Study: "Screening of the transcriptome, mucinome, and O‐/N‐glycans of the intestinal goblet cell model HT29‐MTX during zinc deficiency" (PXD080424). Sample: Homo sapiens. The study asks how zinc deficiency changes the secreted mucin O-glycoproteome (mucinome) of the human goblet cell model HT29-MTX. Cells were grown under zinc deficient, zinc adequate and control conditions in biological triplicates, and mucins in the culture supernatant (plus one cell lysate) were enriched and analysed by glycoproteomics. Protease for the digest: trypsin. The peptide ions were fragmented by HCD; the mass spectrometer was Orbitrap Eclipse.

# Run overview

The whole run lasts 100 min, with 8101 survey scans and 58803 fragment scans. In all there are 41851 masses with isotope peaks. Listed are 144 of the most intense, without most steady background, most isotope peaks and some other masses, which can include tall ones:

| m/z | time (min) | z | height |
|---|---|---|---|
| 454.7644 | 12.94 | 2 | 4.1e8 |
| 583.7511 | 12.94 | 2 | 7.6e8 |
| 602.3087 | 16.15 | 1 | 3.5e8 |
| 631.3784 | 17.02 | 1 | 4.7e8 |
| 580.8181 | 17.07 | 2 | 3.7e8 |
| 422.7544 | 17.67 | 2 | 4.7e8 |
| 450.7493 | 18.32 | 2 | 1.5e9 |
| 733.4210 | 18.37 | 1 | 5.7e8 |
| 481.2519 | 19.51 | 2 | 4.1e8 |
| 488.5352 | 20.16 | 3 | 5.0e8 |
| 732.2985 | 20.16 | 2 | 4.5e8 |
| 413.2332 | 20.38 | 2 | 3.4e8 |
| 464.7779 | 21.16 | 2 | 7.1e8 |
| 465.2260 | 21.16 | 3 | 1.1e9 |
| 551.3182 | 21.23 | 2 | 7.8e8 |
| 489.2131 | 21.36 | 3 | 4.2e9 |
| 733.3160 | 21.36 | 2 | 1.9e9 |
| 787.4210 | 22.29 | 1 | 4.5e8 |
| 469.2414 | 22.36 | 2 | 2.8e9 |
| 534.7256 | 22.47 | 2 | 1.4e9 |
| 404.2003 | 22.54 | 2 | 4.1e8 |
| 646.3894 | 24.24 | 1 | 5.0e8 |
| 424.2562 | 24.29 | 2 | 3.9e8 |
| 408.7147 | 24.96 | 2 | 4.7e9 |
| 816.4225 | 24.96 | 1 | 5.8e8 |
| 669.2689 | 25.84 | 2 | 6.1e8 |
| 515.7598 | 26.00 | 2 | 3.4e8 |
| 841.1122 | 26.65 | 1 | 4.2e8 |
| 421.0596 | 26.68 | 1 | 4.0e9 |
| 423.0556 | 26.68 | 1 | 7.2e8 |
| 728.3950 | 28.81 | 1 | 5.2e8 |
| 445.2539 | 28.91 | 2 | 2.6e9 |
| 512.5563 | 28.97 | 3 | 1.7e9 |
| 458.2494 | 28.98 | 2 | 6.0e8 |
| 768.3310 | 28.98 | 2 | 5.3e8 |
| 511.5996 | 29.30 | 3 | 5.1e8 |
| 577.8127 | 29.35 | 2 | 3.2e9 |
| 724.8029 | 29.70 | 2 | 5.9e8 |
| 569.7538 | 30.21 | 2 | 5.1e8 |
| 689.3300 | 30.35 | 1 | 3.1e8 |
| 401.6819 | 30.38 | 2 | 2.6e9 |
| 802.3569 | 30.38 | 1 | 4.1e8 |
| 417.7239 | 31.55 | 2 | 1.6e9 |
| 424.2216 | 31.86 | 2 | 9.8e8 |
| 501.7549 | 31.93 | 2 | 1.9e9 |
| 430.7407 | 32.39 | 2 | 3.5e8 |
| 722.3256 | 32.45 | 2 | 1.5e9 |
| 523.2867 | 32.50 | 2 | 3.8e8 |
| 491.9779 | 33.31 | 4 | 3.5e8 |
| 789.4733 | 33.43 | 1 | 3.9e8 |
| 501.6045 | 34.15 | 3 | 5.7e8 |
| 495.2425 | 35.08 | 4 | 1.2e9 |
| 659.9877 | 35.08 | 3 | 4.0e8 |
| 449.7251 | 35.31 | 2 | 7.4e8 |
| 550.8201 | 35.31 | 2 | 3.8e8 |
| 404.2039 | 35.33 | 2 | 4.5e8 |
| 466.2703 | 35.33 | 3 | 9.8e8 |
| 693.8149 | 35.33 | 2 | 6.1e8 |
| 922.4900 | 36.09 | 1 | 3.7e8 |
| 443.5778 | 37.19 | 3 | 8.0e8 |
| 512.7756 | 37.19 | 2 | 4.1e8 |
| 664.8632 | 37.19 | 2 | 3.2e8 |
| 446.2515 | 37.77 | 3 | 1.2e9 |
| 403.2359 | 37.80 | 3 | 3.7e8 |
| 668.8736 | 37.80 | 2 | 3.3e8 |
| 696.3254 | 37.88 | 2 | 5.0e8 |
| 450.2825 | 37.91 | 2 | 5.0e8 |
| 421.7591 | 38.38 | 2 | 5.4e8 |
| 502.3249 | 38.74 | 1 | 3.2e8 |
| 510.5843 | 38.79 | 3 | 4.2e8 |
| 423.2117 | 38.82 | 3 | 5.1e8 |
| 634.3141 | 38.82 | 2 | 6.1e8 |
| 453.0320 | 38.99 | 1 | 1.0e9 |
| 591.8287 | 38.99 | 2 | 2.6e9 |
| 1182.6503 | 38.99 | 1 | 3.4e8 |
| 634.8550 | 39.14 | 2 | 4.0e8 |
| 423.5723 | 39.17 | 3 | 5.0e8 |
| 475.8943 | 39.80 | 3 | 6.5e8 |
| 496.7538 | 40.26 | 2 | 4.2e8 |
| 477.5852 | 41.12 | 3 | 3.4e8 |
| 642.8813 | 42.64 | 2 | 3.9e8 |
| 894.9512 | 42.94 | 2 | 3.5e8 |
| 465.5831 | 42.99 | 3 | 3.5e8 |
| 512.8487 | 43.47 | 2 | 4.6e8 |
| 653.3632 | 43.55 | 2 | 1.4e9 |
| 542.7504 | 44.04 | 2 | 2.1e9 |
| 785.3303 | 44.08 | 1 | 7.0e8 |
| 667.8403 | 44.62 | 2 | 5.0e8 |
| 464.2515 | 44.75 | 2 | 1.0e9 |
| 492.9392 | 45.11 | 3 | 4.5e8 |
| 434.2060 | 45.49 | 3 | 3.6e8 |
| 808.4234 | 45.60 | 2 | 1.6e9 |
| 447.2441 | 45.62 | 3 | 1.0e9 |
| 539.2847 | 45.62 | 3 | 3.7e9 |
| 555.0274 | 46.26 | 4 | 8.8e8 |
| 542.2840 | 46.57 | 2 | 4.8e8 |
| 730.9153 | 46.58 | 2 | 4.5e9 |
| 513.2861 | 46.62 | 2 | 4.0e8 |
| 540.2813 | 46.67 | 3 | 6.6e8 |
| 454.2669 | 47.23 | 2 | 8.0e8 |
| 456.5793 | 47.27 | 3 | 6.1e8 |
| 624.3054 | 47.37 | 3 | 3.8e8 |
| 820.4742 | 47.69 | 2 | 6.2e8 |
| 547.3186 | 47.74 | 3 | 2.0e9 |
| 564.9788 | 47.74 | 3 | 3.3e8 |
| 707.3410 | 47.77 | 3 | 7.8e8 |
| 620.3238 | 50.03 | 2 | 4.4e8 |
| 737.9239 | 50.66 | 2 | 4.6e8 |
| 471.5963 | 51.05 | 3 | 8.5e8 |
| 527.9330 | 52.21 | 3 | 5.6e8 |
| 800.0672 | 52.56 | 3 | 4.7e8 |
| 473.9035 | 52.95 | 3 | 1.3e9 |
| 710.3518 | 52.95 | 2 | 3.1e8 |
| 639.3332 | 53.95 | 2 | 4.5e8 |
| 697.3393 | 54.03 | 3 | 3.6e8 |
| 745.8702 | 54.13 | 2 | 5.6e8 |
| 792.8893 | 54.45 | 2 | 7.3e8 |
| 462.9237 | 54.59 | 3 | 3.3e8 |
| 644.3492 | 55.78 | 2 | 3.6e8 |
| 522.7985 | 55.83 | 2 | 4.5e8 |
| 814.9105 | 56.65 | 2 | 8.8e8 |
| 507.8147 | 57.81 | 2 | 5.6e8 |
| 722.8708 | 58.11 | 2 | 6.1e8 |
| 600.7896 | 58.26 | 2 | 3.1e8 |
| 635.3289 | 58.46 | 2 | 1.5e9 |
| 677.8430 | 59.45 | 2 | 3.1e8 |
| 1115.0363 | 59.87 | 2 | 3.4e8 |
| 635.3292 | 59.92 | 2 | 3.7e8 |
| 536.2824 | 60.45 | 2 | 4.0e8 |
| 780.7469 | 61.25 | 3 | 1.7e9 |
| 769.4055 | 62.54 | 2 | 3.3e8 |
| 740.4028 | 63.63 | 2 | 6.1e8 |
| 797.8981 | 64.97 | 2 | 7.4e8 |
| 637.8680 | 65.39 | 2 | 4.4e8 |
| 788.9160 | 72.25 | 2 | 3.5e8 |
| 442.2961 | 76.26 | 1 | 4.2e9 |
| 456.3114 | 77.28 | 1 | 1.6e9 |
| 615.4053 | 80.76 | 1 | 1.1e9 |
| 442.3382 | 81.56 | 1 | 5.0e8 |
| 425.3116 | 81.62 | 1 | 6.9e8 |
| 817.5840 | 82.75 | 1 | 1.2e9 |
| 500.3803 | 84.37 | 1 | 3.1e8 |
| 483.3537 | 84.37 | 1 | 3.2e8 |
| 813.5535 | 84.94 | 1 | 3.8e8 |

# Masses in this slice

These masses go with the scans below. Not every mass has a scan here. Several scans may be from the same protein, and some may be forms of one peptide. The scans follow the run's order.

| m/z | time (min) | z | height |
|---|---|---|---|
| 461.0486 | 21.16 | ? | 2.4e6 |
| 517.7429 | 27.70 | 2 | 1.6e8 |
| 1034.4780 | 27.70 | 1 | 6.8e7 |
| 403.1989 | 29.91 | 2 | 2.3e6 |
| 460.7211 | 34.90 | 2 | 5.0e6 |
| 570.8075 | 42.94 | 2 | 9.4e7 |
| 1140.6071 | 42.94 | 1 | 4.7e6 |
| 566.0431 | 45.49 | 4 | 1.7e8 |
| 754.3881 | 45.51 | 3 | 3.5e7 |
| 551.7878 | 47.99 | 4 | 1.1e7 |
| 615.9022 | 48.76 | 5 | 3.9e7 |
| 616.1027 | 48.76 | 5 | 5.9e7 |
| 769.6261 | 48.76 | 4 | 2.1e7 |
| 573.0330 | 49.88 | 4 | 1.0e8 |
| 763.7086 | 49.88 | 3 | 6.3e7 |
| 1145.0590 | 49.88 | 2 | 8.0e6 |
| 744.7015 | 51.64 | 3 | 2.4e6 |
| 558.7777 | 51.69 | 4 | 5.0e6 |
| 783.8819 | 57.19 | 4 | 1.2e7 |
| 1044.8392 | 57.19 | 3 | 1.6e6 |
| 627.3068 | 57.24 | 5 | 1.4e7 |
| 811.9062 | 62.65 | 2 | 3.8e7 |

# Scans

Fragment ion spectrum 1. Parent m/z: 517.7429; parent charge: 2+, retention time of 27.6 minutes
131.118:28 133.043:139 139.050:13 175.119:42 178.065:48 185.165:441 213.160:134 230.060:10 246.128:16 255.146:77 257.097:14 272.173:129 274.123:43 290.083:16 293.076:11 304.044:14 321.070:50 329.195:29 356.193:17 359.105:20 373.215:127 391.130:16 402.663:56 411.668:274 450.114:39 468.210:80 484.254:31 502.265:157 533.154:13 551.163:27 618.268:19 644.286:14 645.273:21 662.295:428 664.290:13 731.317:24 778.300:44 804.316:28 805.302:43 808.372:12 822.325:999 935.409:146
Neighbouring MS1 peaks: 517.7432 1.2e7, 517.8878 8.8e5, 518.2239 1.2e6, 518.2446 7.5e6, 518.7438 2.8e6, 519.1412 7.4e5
Fragment annotation: y6 (822.325) | a2 (185.165) | y5 (662.295) | y6++ (411.668) | y4 (502.265) | y7 (935.409) | imm C(cam) (133.043) | b2 (213.160) | y2 (272.173) | y3 (373.215) | y7++ (468.210) | y2-NH3 (255.146) | y6-H2O++ (402.663) | internal C(cam)C(cam) (321.070) | y6-NH3 (805.302) | internal LC(cam) (274.123) | y1 (175.119) | internal C(cam)C(cam)E (450.114) | y4-H2O (484.254) | y6-H2O (804.316) | internal C(cam)C(cam)ET (551.163) | y5-NH3 (645.273) | y3-NH3 (356.193) | internal C(cam)ET (391.130) | internal C(cam)E (290.083) | internal LC(cam)-CO (246.128) | y5-H2O (644.286) | internal C(cam)C(cam)-CO (293.076)
First choice: VLC(cam)C(cam)ETPR
Match confidence: 99%

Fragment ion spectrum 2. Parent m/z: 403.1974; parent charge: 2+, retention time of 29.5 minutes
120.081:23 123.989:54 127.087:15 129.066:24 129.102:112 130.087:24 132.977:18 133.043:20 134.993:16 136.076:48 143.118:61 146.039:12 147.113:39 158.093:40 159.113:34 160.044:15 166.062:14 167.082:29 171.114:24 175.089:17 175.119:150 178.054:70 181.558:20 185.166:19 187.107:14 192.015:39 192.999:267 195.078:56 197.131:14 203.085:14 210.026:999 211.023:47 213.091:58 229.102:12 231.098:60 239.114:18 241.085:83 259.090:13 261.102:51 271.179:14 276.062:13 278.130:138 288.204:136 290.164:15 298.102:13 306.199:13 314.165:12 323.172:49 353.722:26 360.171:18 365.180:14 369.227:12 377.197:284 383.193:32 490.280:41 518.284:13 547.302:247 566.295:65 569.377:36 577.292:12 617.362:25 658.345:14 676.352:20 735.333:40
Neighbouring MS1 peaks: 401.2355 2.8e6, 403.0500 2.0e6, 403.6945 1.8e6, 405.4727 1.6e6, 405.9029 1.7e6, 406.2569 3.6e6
Fragment annotation: y3 (377.197) | y5 (547.302) | y1 (175.119) | y2 (278.130) | b2-H2O (241.085) | a2 (231.098) | y2-NH3 (261.102) | y4 (490.280) | y1-NH3 (158.093) | y6 (676.352) | y3-NH3 (360.171) | y6-H2O (658.345) | b3-H2O (298.102) | b2 (259.090)
First choice: EEGLVCR
Match confidence: 99%

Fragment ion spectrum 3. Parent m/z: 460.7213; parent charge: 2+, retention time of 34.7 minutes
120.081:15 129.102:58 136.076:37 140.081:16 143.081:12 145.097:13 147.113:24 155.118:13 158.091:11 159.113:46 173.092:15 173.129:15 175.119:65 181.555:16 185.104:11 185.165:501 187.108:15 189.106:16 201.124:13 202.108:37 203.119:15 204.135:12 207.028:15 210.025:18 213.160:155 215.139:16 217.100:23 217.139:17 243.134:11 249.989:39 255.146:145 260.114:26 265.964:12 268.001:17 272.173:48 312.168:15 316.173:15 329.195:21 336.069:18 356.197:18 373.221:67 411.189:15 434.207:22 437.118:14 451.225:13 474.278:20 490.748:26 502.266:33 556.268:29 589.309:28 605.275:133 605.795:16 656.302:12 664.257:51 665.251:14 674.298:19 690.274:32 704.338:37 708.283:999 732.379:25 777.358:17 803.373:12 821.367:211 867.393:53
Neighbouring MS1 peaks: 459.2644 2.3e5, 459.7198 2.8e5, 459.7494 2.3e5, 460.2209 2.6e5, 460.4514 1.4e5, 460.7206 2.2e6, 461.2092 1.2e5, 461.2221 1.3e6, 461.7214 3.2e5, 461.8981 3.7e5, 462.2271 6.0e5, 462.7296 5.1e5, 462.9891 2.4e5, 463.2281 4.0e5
Relative to scan 1, the neutral mass is about 114.04 Da lighter. Shared peaks include scan 1's b2, y1, y2, y3 and y4. Moved by the same mass, divided by the ion's charge: that scan's y6 to 708.283, y7 to 821.367, y7++ to 411.189.
Fragment annotation: y6 (708.283) | a2 (185.165) | y7 (821.367) | b2 (213.160) | y2-NH3 (255.146) | y5 (605.275) | y3 (373.221) | y1 (175.119) | y2 (272.173) | y4 (502.266) | y6-H2O (690.274) | internal LC (217.100) | y3-NH3 (356.197) | internal CCE (336.069) | internal LC-CO (189.106) | internal CC (207.028) | b3 (316.173) | y7++ (411.189) | internal CCET (437.118) | y1-NH3 (158.091)
First choice: VLCCETPR
Match confidence: 99%

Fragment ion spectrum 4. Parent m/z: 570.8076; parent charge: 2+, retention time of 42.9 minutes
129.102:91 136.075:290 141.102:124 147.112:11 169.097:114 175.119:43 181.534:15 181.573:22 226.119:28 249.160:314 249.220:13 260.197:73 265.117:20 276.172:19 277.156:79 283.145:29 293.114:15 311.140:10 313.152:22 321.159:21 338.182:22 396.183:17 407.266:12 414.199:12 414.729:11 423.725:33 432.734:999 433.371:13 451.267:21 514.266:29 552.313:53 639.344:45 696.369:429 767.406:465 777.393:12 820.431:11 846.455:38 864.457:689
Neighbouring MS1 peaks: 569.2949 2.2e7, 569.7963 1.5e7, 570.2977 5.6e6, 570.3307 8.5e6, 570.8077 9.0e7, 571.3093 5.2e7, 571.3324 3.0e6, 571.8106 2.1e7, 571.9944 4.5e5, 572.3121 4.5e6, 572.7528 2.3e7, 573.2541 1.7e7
Fragment annotation: y8++ (432.734) | y8 (864.457) | y7 (767.406) | y6 (696.369) | a2 (249.160) | imm Y (136.075) | internal PA-CO (141.102) | internal PA (169.097) | b2 (277.156) | y4 (552.313) | y5 (639.344) | y1 (175.119) | y8-H2O (846.455) | y8-H2O++ (423.725) | y9++ (514.266) | internal PAG (226.119) | y2 (338.182) | internal PAGS (313.152) | y2-NH3 (321.159) | y3 (451.267) | internal PAGST (414.199)
First choice: LYPAGSTIYR
Match confidence: 99%

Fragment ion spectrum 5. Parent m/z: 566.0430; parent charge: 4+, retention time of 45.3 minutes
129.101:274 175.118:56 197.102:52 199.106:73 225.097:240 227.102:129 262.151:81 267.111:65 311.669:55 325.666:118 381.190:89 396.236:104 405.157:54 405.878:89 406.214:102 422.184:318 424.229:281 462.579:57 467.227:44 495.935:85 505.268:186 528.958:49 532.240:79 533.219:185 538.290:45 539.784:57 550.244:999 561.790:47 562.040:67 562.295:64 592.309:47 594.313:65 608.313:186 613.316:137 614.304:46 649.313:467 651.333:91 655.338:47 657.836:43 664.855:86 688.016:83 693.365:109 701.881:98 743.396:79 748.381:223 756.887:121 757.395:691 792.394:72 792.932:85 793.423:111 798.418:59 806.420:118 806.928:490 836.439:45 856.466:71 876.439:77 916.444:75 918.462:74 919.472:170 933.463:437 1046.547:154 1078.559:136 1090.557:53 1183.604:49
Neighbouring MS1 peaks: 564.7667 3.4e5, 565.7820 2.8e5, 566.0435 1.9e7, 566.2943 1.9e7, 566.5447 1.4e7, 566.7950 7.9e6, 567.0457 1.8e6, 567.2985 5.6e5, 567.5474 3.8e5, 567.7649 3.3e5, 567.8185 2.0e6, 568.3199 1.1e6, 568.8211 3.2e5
Fragment annotation: y4 (550.244) | b14++ (757.395) | b15++ (806.928) | y5 (649.313) | y8 (933.463) | y3 (422.184) | b4 (424.229) | internal SH (225.097) | y6 (748.381) | b11++ (608.313) | b14+++ (505.268) | y4-NH3 (533.219) | y16++ (919.472) | y9 (1046.547) | y16+++ (613.316) | b10 (1078.559) | internal PE (227.102) | y13++ (756.887) | b6++ (325.666) | y14++ (806.420) | b13++ (693.365) | a4 (396.236) | b11+++ isotope (406.214) | b11+++ (405.878) | b12++ (664.855) | y18+++ (688.016) | y2 (262.151) | y4-H2O (532.240) | y7 (876.439) | y8-NH3 (916.444) | b16++ (856.466) | precursor-NH3++++ isotope (562.040) | y4-NH3++ (267.111) | precursor-NH3++++ 2nd isotope (562.295) | b15-NH3++ (798.418) | b10++ (539.784) | b13+++ (462.579) | y1 (175.118) | y3-NH3 (405.157) | y10 (1183.604) | y10++ (592.309) | precursor-NH3++++ (561.790) | b15+++ (538.290) | b8 (836.439) | internal SIEH (467.227)
First choice: AKSHPEVSIEHLGQVVQC(cam)SR
Match confidence: 99%

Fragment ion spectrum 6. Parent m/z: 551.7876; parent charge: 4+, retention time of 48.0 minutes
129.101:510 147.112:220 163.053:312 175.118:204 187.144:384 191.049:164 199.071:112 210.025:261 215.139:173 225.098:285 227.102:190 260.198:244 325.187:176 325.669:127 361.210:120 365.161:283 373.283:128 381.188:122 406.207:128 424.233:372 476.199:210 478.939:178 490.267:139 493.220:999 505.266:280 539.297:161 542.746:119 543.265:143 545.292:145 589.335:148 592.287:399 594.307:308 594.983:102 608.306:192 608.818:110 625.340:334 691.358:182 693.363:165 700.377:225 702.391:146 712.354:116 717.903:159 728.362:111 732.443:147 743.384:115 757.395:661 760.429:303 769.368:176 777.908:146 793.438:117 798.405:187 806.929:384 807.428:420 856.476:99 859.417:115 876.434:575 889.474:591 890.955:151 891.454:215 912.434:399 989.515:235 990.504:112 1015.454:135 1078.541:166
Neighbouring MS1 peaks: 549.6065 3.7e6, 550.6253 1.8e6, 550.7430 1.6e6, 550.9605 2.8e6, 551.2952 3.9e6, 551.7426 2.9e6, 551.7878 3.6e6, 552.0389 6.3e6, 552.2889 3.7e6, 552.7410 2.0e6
Compared with scan 5, the neutral mass is about 57.02 Da lighter. Recurring here: that scan's b6++, b10, b11++, b13++, b14++, b14+++, b15++ and y1. Shifted by that mass: that scan's y3 to 365.161, y4 to 493.220, y5 to 592.287, y6 to 691.358, y8 to 876.434.
Fragment annotation: y4 (493.220) | b14++ (757.395) | y8 (876.434) | b15++ isotope (807.428) | y5 (592.287) | b15++ (806.929) | b4 (424.233) | internal CS-CO (163.053) | y16+++ (594.307) | internal SH (225.098) | y3 (365.161) | b14+++ (505.266) | y9 (989.515) | y16++ isotope (891.454) | y4-NH3 (476.199) | y1 (175.118) | b11++ (608.306) | internal PE (227.102) | b15-NH3++ (798.405) | y6 (691.358) | b10 (1078.541) | b13++ (693.363) | internal CS (191.049) | y16++ (890.955) | y14++ (777.908) | b6++ (325.669) | y8-NH3 (859.417) | y13++ (728.362)
First choice: AKSHPEVSIEHLGQVVQCSR
Match confidence: 99%

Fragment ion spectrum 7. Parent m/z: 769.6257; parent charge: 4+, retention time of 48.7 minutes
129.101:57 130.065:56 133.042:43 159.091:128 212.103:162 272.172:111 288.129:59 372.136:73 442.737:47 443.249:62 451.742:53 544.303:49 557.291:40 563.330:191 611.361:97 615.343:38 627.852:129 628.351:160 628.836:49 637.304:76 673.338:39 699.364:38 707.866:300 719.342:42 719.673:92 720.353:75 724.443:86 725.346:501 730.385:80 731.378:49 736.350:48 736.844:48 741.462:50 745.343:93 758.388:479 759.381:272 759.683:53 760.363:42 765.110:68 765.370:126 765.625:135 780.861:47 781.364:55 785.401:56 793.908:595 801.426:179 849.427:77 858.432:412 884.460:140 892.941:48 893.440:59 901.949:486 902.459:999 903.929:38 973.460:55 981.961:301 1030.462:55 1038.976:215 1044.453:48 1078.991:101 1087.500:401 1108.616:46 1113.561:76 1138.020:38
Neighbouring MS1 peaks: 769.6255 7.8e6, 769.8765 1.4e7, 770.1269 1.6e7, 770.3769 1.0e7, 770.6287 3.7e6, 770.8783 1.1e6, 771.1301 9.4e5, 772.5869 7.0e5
Fragment annotation: b8 (902.459) | y14++ (793.908) | y19+++ (725.346) | y16++ (901.949) | y13++ (758.388) | y15++ (858.432) | y19++ (1087.500) | y17++ (981.961) | y12++ (707.866) | y18++ (1038.976) | y10++ (563.330) | b7 (801.426) | internal PN (212.103) | y11++ isotope (628.351) | b8-H2O (884.460) | precursor-NH3++++ isotope (765.625) | y11++ (627.852) | imm W (159.091) | precursor-NH3++++ (765.370) | y2 (272.172) | y19-NH3++ (1078.991) | y5-NH3 (611.361) | b13++ (745.343) | y6-NH3 (724.443) | b6 (730.385) | y15-H2O++ (849.427) | b11++ (637.304) | b10 (1113.561) | internal PNC(cam) (372.136) | precursor-H2O++++ (765.110) | y16-NH3++ (893.440) | b2++ (129.101) | y14-NH3++ (785.401) | b14++ isotope (781.364) | y17-NH3++ (973.460) | y18-NH3++ (1030.462) | b8++ (451.742) | y6 (741.462) | b5 (544.303) | b13-H2O++ (736.350) | y16-H2O++ (892.941) | b8-H2O++ (442.737) | b14++ (780.861) | y10-NH3 (1108.616) | imm C(cam) (133.042) | b10++ (557.291) | y12-NH3++ (699.364) | y20++ (1138.020)
First choice: KKGETWATPNC(cam)SEATC(cam)EGNNVISLRPR
Match confidence: 99%

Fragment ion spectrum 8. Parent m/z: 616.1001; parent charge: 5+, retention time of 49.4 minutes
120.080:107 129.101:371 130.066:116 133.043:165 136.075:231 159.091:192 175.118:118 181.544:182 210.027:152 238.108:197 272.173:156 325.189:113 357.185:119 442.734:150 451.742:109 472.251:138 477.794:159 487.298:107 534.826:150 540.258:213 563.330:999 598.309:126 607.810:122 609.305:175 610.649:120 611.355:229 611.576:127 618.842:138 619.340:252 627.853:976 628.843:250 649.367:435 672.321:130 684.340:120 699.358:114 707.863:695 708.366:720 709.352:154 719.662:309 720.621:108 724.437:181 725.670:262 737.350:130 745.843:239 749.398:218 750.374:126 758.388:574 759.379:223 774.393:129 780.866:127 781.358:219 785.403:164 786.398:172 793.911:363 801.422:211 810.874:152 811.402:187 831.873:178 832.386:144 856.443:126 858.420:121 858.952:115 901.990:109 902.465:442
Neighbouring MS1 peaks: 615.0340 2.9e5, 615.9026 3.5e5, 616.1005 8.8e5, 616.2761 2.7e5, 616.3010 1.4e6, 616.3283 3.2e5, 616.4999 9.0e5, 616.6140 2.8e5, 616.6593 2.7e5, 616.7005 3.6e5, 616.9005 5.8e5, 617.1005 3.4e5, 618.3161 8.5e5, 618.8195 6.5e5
Relative to scan 7, this peptide measures about 0.99 Da heavier. Recurring here: scan 7's b8++, y2, y10++, y11++, y12++, y13++, y14++ and y15++. Shifted by that mass, divided by the ion's charge: scan 7's b13++ to 745.843, b14++ to 781.358, y19+++ to 725.670.
Fragment annotation: y10++ (563.330) | y11++ (627.853) | y12++ isotope (708.366) | y12++ (707.863) | y13++ (758.388) | b8 (902.465) | b2++ (129.101) | y14++ (793.911) | y19+++ (725.670) | y11-NH3++ (619.340) | b13++ (745.843) | y5-NH3 (611.355) | b14++ (781.358) | y13-H2O++ (749.398) | b7 (801.422) | imm W (159.091) | y6-NH3 (724.437) | b15++ (831.873) | imm C(cam) (133.043) | y14-NH3++ (785.403) | y8++ (477.794) | y2 (272.173) | y9++ (534.826) | b8-H2O++ (442.734) | y12+++ (472.251) | y11-H2O++ (618.842) | y15++ (858.420) | b6-NH3++ (357.185) | y1 (175.118) | y12-NH3++ (699.358) | b8++ (451.742)
First choice: KKGETWATPN(deam)C(cam)SEATC(cam)EGNNVISLRPR
Match confidence: 85%
Lower-ranked matches: KKGETWATPNC(cam)SEATC(cam)EGNNVISLRPR at M+1 (5%)
A deamidated peptide is hard to tell from a heavier isotope of the unmodified one.

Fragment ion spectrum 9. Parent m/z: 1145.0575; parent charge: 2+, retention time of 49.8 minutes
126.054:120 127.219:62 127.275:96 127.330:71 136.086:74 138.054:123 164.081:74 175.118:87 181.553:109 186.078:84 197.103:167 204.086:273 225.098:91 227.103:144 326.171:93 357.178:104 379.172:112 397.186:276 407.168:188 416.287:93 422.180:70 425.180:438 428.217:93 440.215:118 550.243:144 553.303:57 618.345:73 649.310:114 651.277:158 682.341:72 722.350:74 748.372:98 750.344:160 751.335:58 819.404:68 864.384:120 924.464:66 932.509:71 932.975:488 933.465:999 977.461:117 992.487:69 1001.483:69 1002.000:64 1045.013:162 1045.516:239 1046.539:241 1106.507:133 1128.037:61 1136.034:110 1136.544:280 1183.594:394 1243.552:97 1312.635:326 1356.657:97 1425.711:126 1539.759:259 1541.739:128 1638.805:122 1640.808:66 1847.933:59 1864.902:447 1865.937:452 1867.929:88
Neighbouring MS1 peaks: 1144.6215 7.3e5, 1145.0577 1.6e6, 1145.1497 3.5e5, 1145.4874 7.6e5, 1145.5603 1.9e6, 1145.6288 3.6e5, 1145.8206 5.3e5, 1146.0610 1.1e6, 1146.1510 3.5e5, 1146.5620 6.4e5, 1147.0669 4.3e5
Fragment annotation: y8 (933.465) | y16++ (932.975) | y16 (1864.902) | b4 (425.180) | y10 (1183.594) | y11 (1312.635) | precursor-NH3++ (1136.544) | y13 (1539.759) | y9 (1046.539) | y18++ isotope (1045.516) | b4-H2O (407.168) | internal SH-CO (197.103) | y18++ (1045.013) | b7 (750.344) | b6 (651.277) | internal PE (227.103) | y4 (550.243) | b10 (1106.507) | b14 (1541.739) | y12 (1425.711) | b8 (864.384) | internal PEVN (440.215) | b9 (977.461) | y5 (649.310) | precursor-H2O++ (1136.034) | internal NIE (357.178) | y6 (748.372) | b11 (1243.552) | b12 (1356.657) | internal PEV (326.171) | internal SH (225.098) | b17 (1867.929) | y1 (175.118) | a7 (722.350) | internal PEVNIE (682.341) | y3 (422.180) | y17++ (1001.483) | y17-H2O++ (992.487) | y16-NH3++ (924.464) | b15 (1640.808) | y16-NH3 (1847.933)
First choice: AESHPEVNIEHLGQVVQC(cam)SR
Match confidence: 99%

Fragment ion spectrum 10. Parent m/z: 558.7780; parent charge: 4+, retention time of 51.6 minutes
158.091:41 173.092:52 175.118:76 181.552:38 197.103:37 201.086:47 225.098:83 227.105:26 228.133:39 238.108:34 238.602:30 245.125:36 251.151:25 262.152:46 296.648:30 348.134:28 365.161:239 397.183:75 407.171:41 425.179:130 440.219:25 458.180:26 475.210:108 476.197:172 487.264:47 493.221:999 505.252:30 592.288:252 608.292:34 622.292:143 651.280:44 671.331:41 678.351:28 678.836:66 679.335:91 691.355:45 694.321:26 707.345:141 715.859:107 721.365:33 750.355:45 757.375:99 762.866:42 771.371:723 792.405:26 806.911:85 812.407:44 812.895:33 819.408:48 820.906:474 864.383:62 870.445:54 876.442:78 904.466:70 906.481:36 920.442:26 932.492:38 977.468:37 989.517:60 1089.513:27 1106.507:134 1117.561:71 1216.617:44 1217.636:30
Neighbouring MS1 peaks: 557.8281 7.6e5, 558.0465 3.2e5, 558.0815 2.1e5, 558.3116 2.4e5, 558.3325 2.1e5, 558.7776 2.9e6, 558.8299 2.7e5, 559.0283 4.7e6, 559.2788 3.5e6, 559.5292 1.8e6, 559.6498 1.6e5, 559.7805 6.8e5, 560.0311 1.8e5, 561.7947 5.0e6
Against scan 9, this peptide measures about 57.02 Da lighter. Shared peaks include that scan's b4, b6, b7, b8, b9, b10 and y1. Moved by the same mass: that scan's y3 to 365.161, y4 to 493.221, y5 to 592.288, y6 to 691.355, y8 to 876.442.
Fragment annotation: y4 (493.221) | b14++ (771.371) | b15++ (820.906) | y5 (592.288) | y3 (365.161) | y4-NH3 (476.197) | b11++ (622.292) | b13++ (707.345) | b10 (1106.507) | b4 (425.179) | y4-H2O (475.210) | b12++ isotope (679.335) | internal SH (225.098) | y8 (876.442) | y1 (175.118) | a4 (397.183) | y16++ (904.466) | b12++ (678.836) | b8 (864.383) | y9 (989.517) | b16++ (870.445) | a2 (173.092) | y7 (819.408) | b2 (201.086) | y2 (262.152) | b7 (750.355) | y6 (691.355) | b15-NH3++ (812.407) | b6 (651.280) | b14-NH3++ (762.866) | b4-H2O (407.171) | y1-NH3 (158.091) | internal NI (228.133) | b9 (977.468) | internal SH-CO (197.103) | y2-NH3 (245.125) | y4-H2O++ (238.108) | y4-NH3++ (238.602) | y5++ (296.648) | y3-NH3 (348.134) | internal PE (227.105) | internal HL (251.151)
First choice: AESHPEVNIEHLGQVVQCSR
Match confidence: 99%

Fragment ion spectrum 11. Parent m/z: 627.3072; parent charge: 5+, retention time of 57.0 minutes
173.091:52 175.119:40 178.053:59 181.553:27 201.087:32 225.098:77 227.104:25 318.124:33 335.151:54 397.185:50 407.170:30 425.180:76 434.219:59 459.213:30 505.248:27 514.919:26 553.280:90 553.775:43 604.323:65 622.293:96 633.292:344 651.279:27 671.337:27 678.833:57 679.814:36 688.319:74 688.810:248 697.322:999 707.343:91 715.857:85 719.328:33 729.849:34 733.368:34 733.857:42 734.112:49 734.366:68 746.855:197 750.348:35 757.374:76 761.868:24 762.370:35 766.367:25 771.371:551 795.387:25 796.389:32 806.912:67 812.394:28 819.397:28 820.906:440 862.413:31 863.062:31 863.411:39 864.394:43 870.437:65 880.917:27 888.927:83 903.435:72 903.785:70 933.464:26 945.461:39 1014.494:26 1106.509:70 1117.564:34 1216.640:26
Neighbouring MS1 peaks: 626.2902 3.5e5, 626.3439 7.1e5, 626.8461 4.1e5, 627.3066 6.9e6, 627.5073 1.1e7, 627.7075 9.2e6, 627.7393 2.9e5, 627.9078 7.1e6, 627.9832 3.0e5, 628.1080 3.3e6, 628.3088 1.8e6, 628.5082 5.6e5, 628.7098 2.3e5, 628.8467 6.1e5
Against scan 9, the neutral mass is about 843.40 Da heavier. The peaks in common include that scan's b4, b6, b7, b8, b10 and y1.
Fragment annotation: y11++ (697.322) | b14++ (771.371) | b15++ (820.906) | y10++ (633.292) | y11-NH3++ (688.810) | y12++ (746.855) | b11++ (622.293) | b13++ (707.343) | y9++ (553.280) | y15++ (888.927) | internal SH (225.098) | b4 (425.180) | y11-H2O++ (688.319) | y23+++ (903.435) | b10 (1106.509) | y5 (604.323) | b16++ (870.437) | y3 (434.219) | b12++ (678.833) | y2 (335.151) | a2 (173.091) | a4 (397.185) | b8 (864.394) | y1 (175.119) | y16++ (945.461) | b14-H2O++ (762.370) | b7 (750.348) | y6 (733.368) | y2-NH3 (318.124) | b2 (201.087) | y13++ (796.389) | y7 (862.413) | b4-H2O (407.170) | b15-NH3++ (812.394) | b6 (651.279) | b25+++ (933.464) | b18++ (1014.494) | internal PE (227.104)
First choice: AESHPEVNIEHLGQVVQC(cam)SREEGLVC(cam)R
Match confidence: 99%

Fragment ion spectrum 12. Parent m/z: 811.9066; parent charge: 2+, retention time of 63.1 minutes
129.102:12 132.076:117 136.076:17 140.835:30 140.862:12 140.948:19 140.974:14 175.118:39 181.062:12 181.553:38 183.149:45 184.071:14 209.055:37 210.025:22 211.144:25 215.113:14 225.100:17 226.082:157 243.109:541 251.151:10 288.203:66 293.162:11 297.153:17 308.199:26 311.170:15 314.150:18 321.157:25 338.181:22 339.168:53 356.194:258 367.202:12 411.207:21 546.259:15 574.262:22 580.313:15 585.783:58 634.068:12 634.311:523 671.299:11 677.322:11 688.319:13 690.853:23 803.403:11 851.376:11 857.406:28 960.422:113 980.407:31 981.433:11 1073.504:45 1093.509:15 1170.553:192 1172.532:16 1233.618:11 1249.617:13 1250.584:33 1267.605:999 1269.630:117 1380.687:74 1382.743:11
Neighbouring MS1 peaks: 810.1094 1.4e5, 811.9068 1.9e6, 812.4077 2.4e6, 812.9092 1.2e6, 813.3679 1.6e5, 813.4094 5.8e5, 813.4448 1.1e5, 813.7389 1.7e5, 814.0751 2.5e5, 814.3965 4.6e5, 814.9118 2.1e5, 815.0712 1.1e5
Fragment annotation: y10 (1267.605) | b2 (243.109) | y10++ (634.311) | b3 (356.194) | y9 (1170.553) | b2-NH3 (226.082) | y7 (960.422) | y11 (1380.687) | y2 (288.203) | y9++ (585.783) | b3-NH3 (339.168) | y8 (1073.504) | internal LP-CO (183.149) | y1 (175.118) | y10-NH3 (1250.584) | y6 (857.406) | internal LP (211.144) | y11++ (690.853) | b3-H2O (338.181) | internal PPIC (411.207) | internal PIC (314.150) | imm Y (136.076) | b2-H2O (225.100) | y4 (580.313) | a2 (215.113) | y10-H2O (1249.617) | precursor-NH3++ (803.403) | y5-NH3 (677.322)
First choice: NQLPPICYNYEIR
Match confidence: 99%

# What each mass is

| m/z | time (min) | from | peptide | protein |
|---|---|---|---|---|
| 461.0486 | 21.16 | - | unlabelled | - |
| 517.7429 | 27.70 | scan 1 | VLC(cam)C(cam)ETPR | MUC5AC |
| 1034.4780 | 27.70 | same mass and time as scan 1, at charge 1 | VLC(cam)C(cam)ETPR | MUC5AC |
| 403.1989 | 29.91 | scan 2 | EEGLVCR | MUC5AC |
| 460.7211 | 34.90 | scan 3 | VLCCETPR | MUC5AC |
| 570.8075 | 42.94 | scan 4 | LYPAGSTIYR | MUC5AC |
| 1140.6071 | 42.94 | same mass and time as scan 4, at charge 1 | LYPAGSTIYR | MUC5AC |
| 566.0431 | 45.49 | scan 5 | AKSHPEVSIEHLGQVVQC(cam)SR | MUC5AC |
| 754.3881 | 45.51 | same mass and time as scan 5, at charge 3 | AKSHPEVSIEHLGQVVQC(cam)SR | MUC5AC |
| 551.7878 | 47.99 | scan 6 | AKSHPEVSIEHLGQVVQCSR | MUC5AC |
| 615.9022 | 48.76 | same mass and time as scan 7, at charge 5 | KKGETWATPNC(cam)SEATC(cam)EGNNVISLRPR | MUC5AC |
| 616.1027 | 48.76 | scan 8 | KKGETWATPN(deam)C(cam)SEATC(cam)EGNNVISLRPR | MUC5AC |
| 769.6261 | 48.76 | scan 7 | KKGETWATPNC(cam)SEATC(cam)EGNNVISLRPR | MUC5AC |
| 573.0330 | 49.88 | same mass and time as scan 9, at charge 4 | AESHPEVNIEHLGQVVQC(cam)SR | MUC5AC |
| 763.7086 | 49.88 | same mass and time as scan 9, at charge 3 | AESHPEVNIEHLGQVVQC(cam)SR | MUC5AC |
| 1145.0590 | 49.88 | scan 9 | AESHPEVNIEHLGQVVQC(cam)SR | MUC5AC |
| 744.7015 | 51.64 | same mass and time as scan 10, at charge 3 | AESHPEVNIEHLGQVVQCSR | MUC5AC |
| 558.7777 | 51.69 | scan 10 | AESHPEVNIEHLGQVVQCSR | MUC5AC |
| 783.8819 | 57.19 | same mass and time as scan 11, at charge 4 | AESHPEVNIEHLGQVVQC(cam)SREEGLVC(cam)R | MUC5AC |
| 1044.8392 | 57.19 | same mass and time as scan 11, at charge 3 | AESHPEVNIEHLGQVVQC(cam)SREEGLVC(cam)R | MUC5AC |
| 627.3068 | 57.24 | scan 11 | AESHPEVNIEHLGQVVQC(cam)SREEGLVC(cam)R | MUC5AC |
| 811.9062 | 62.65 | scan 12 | NQLPPICYNYEIR | MUC5AC |

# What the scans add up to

- Scans 1, 2, 3, 4, 5, 6, 7, 8, 9, 10, 11 and 12: 8 peptides of Mucin-5AC (MUC5AC, P98088). These scans cover residues 1655-1667, 1794-1820, 1838-1845, 4678-4704, 4790-4799 and 4860-4886 of its 5654 residues.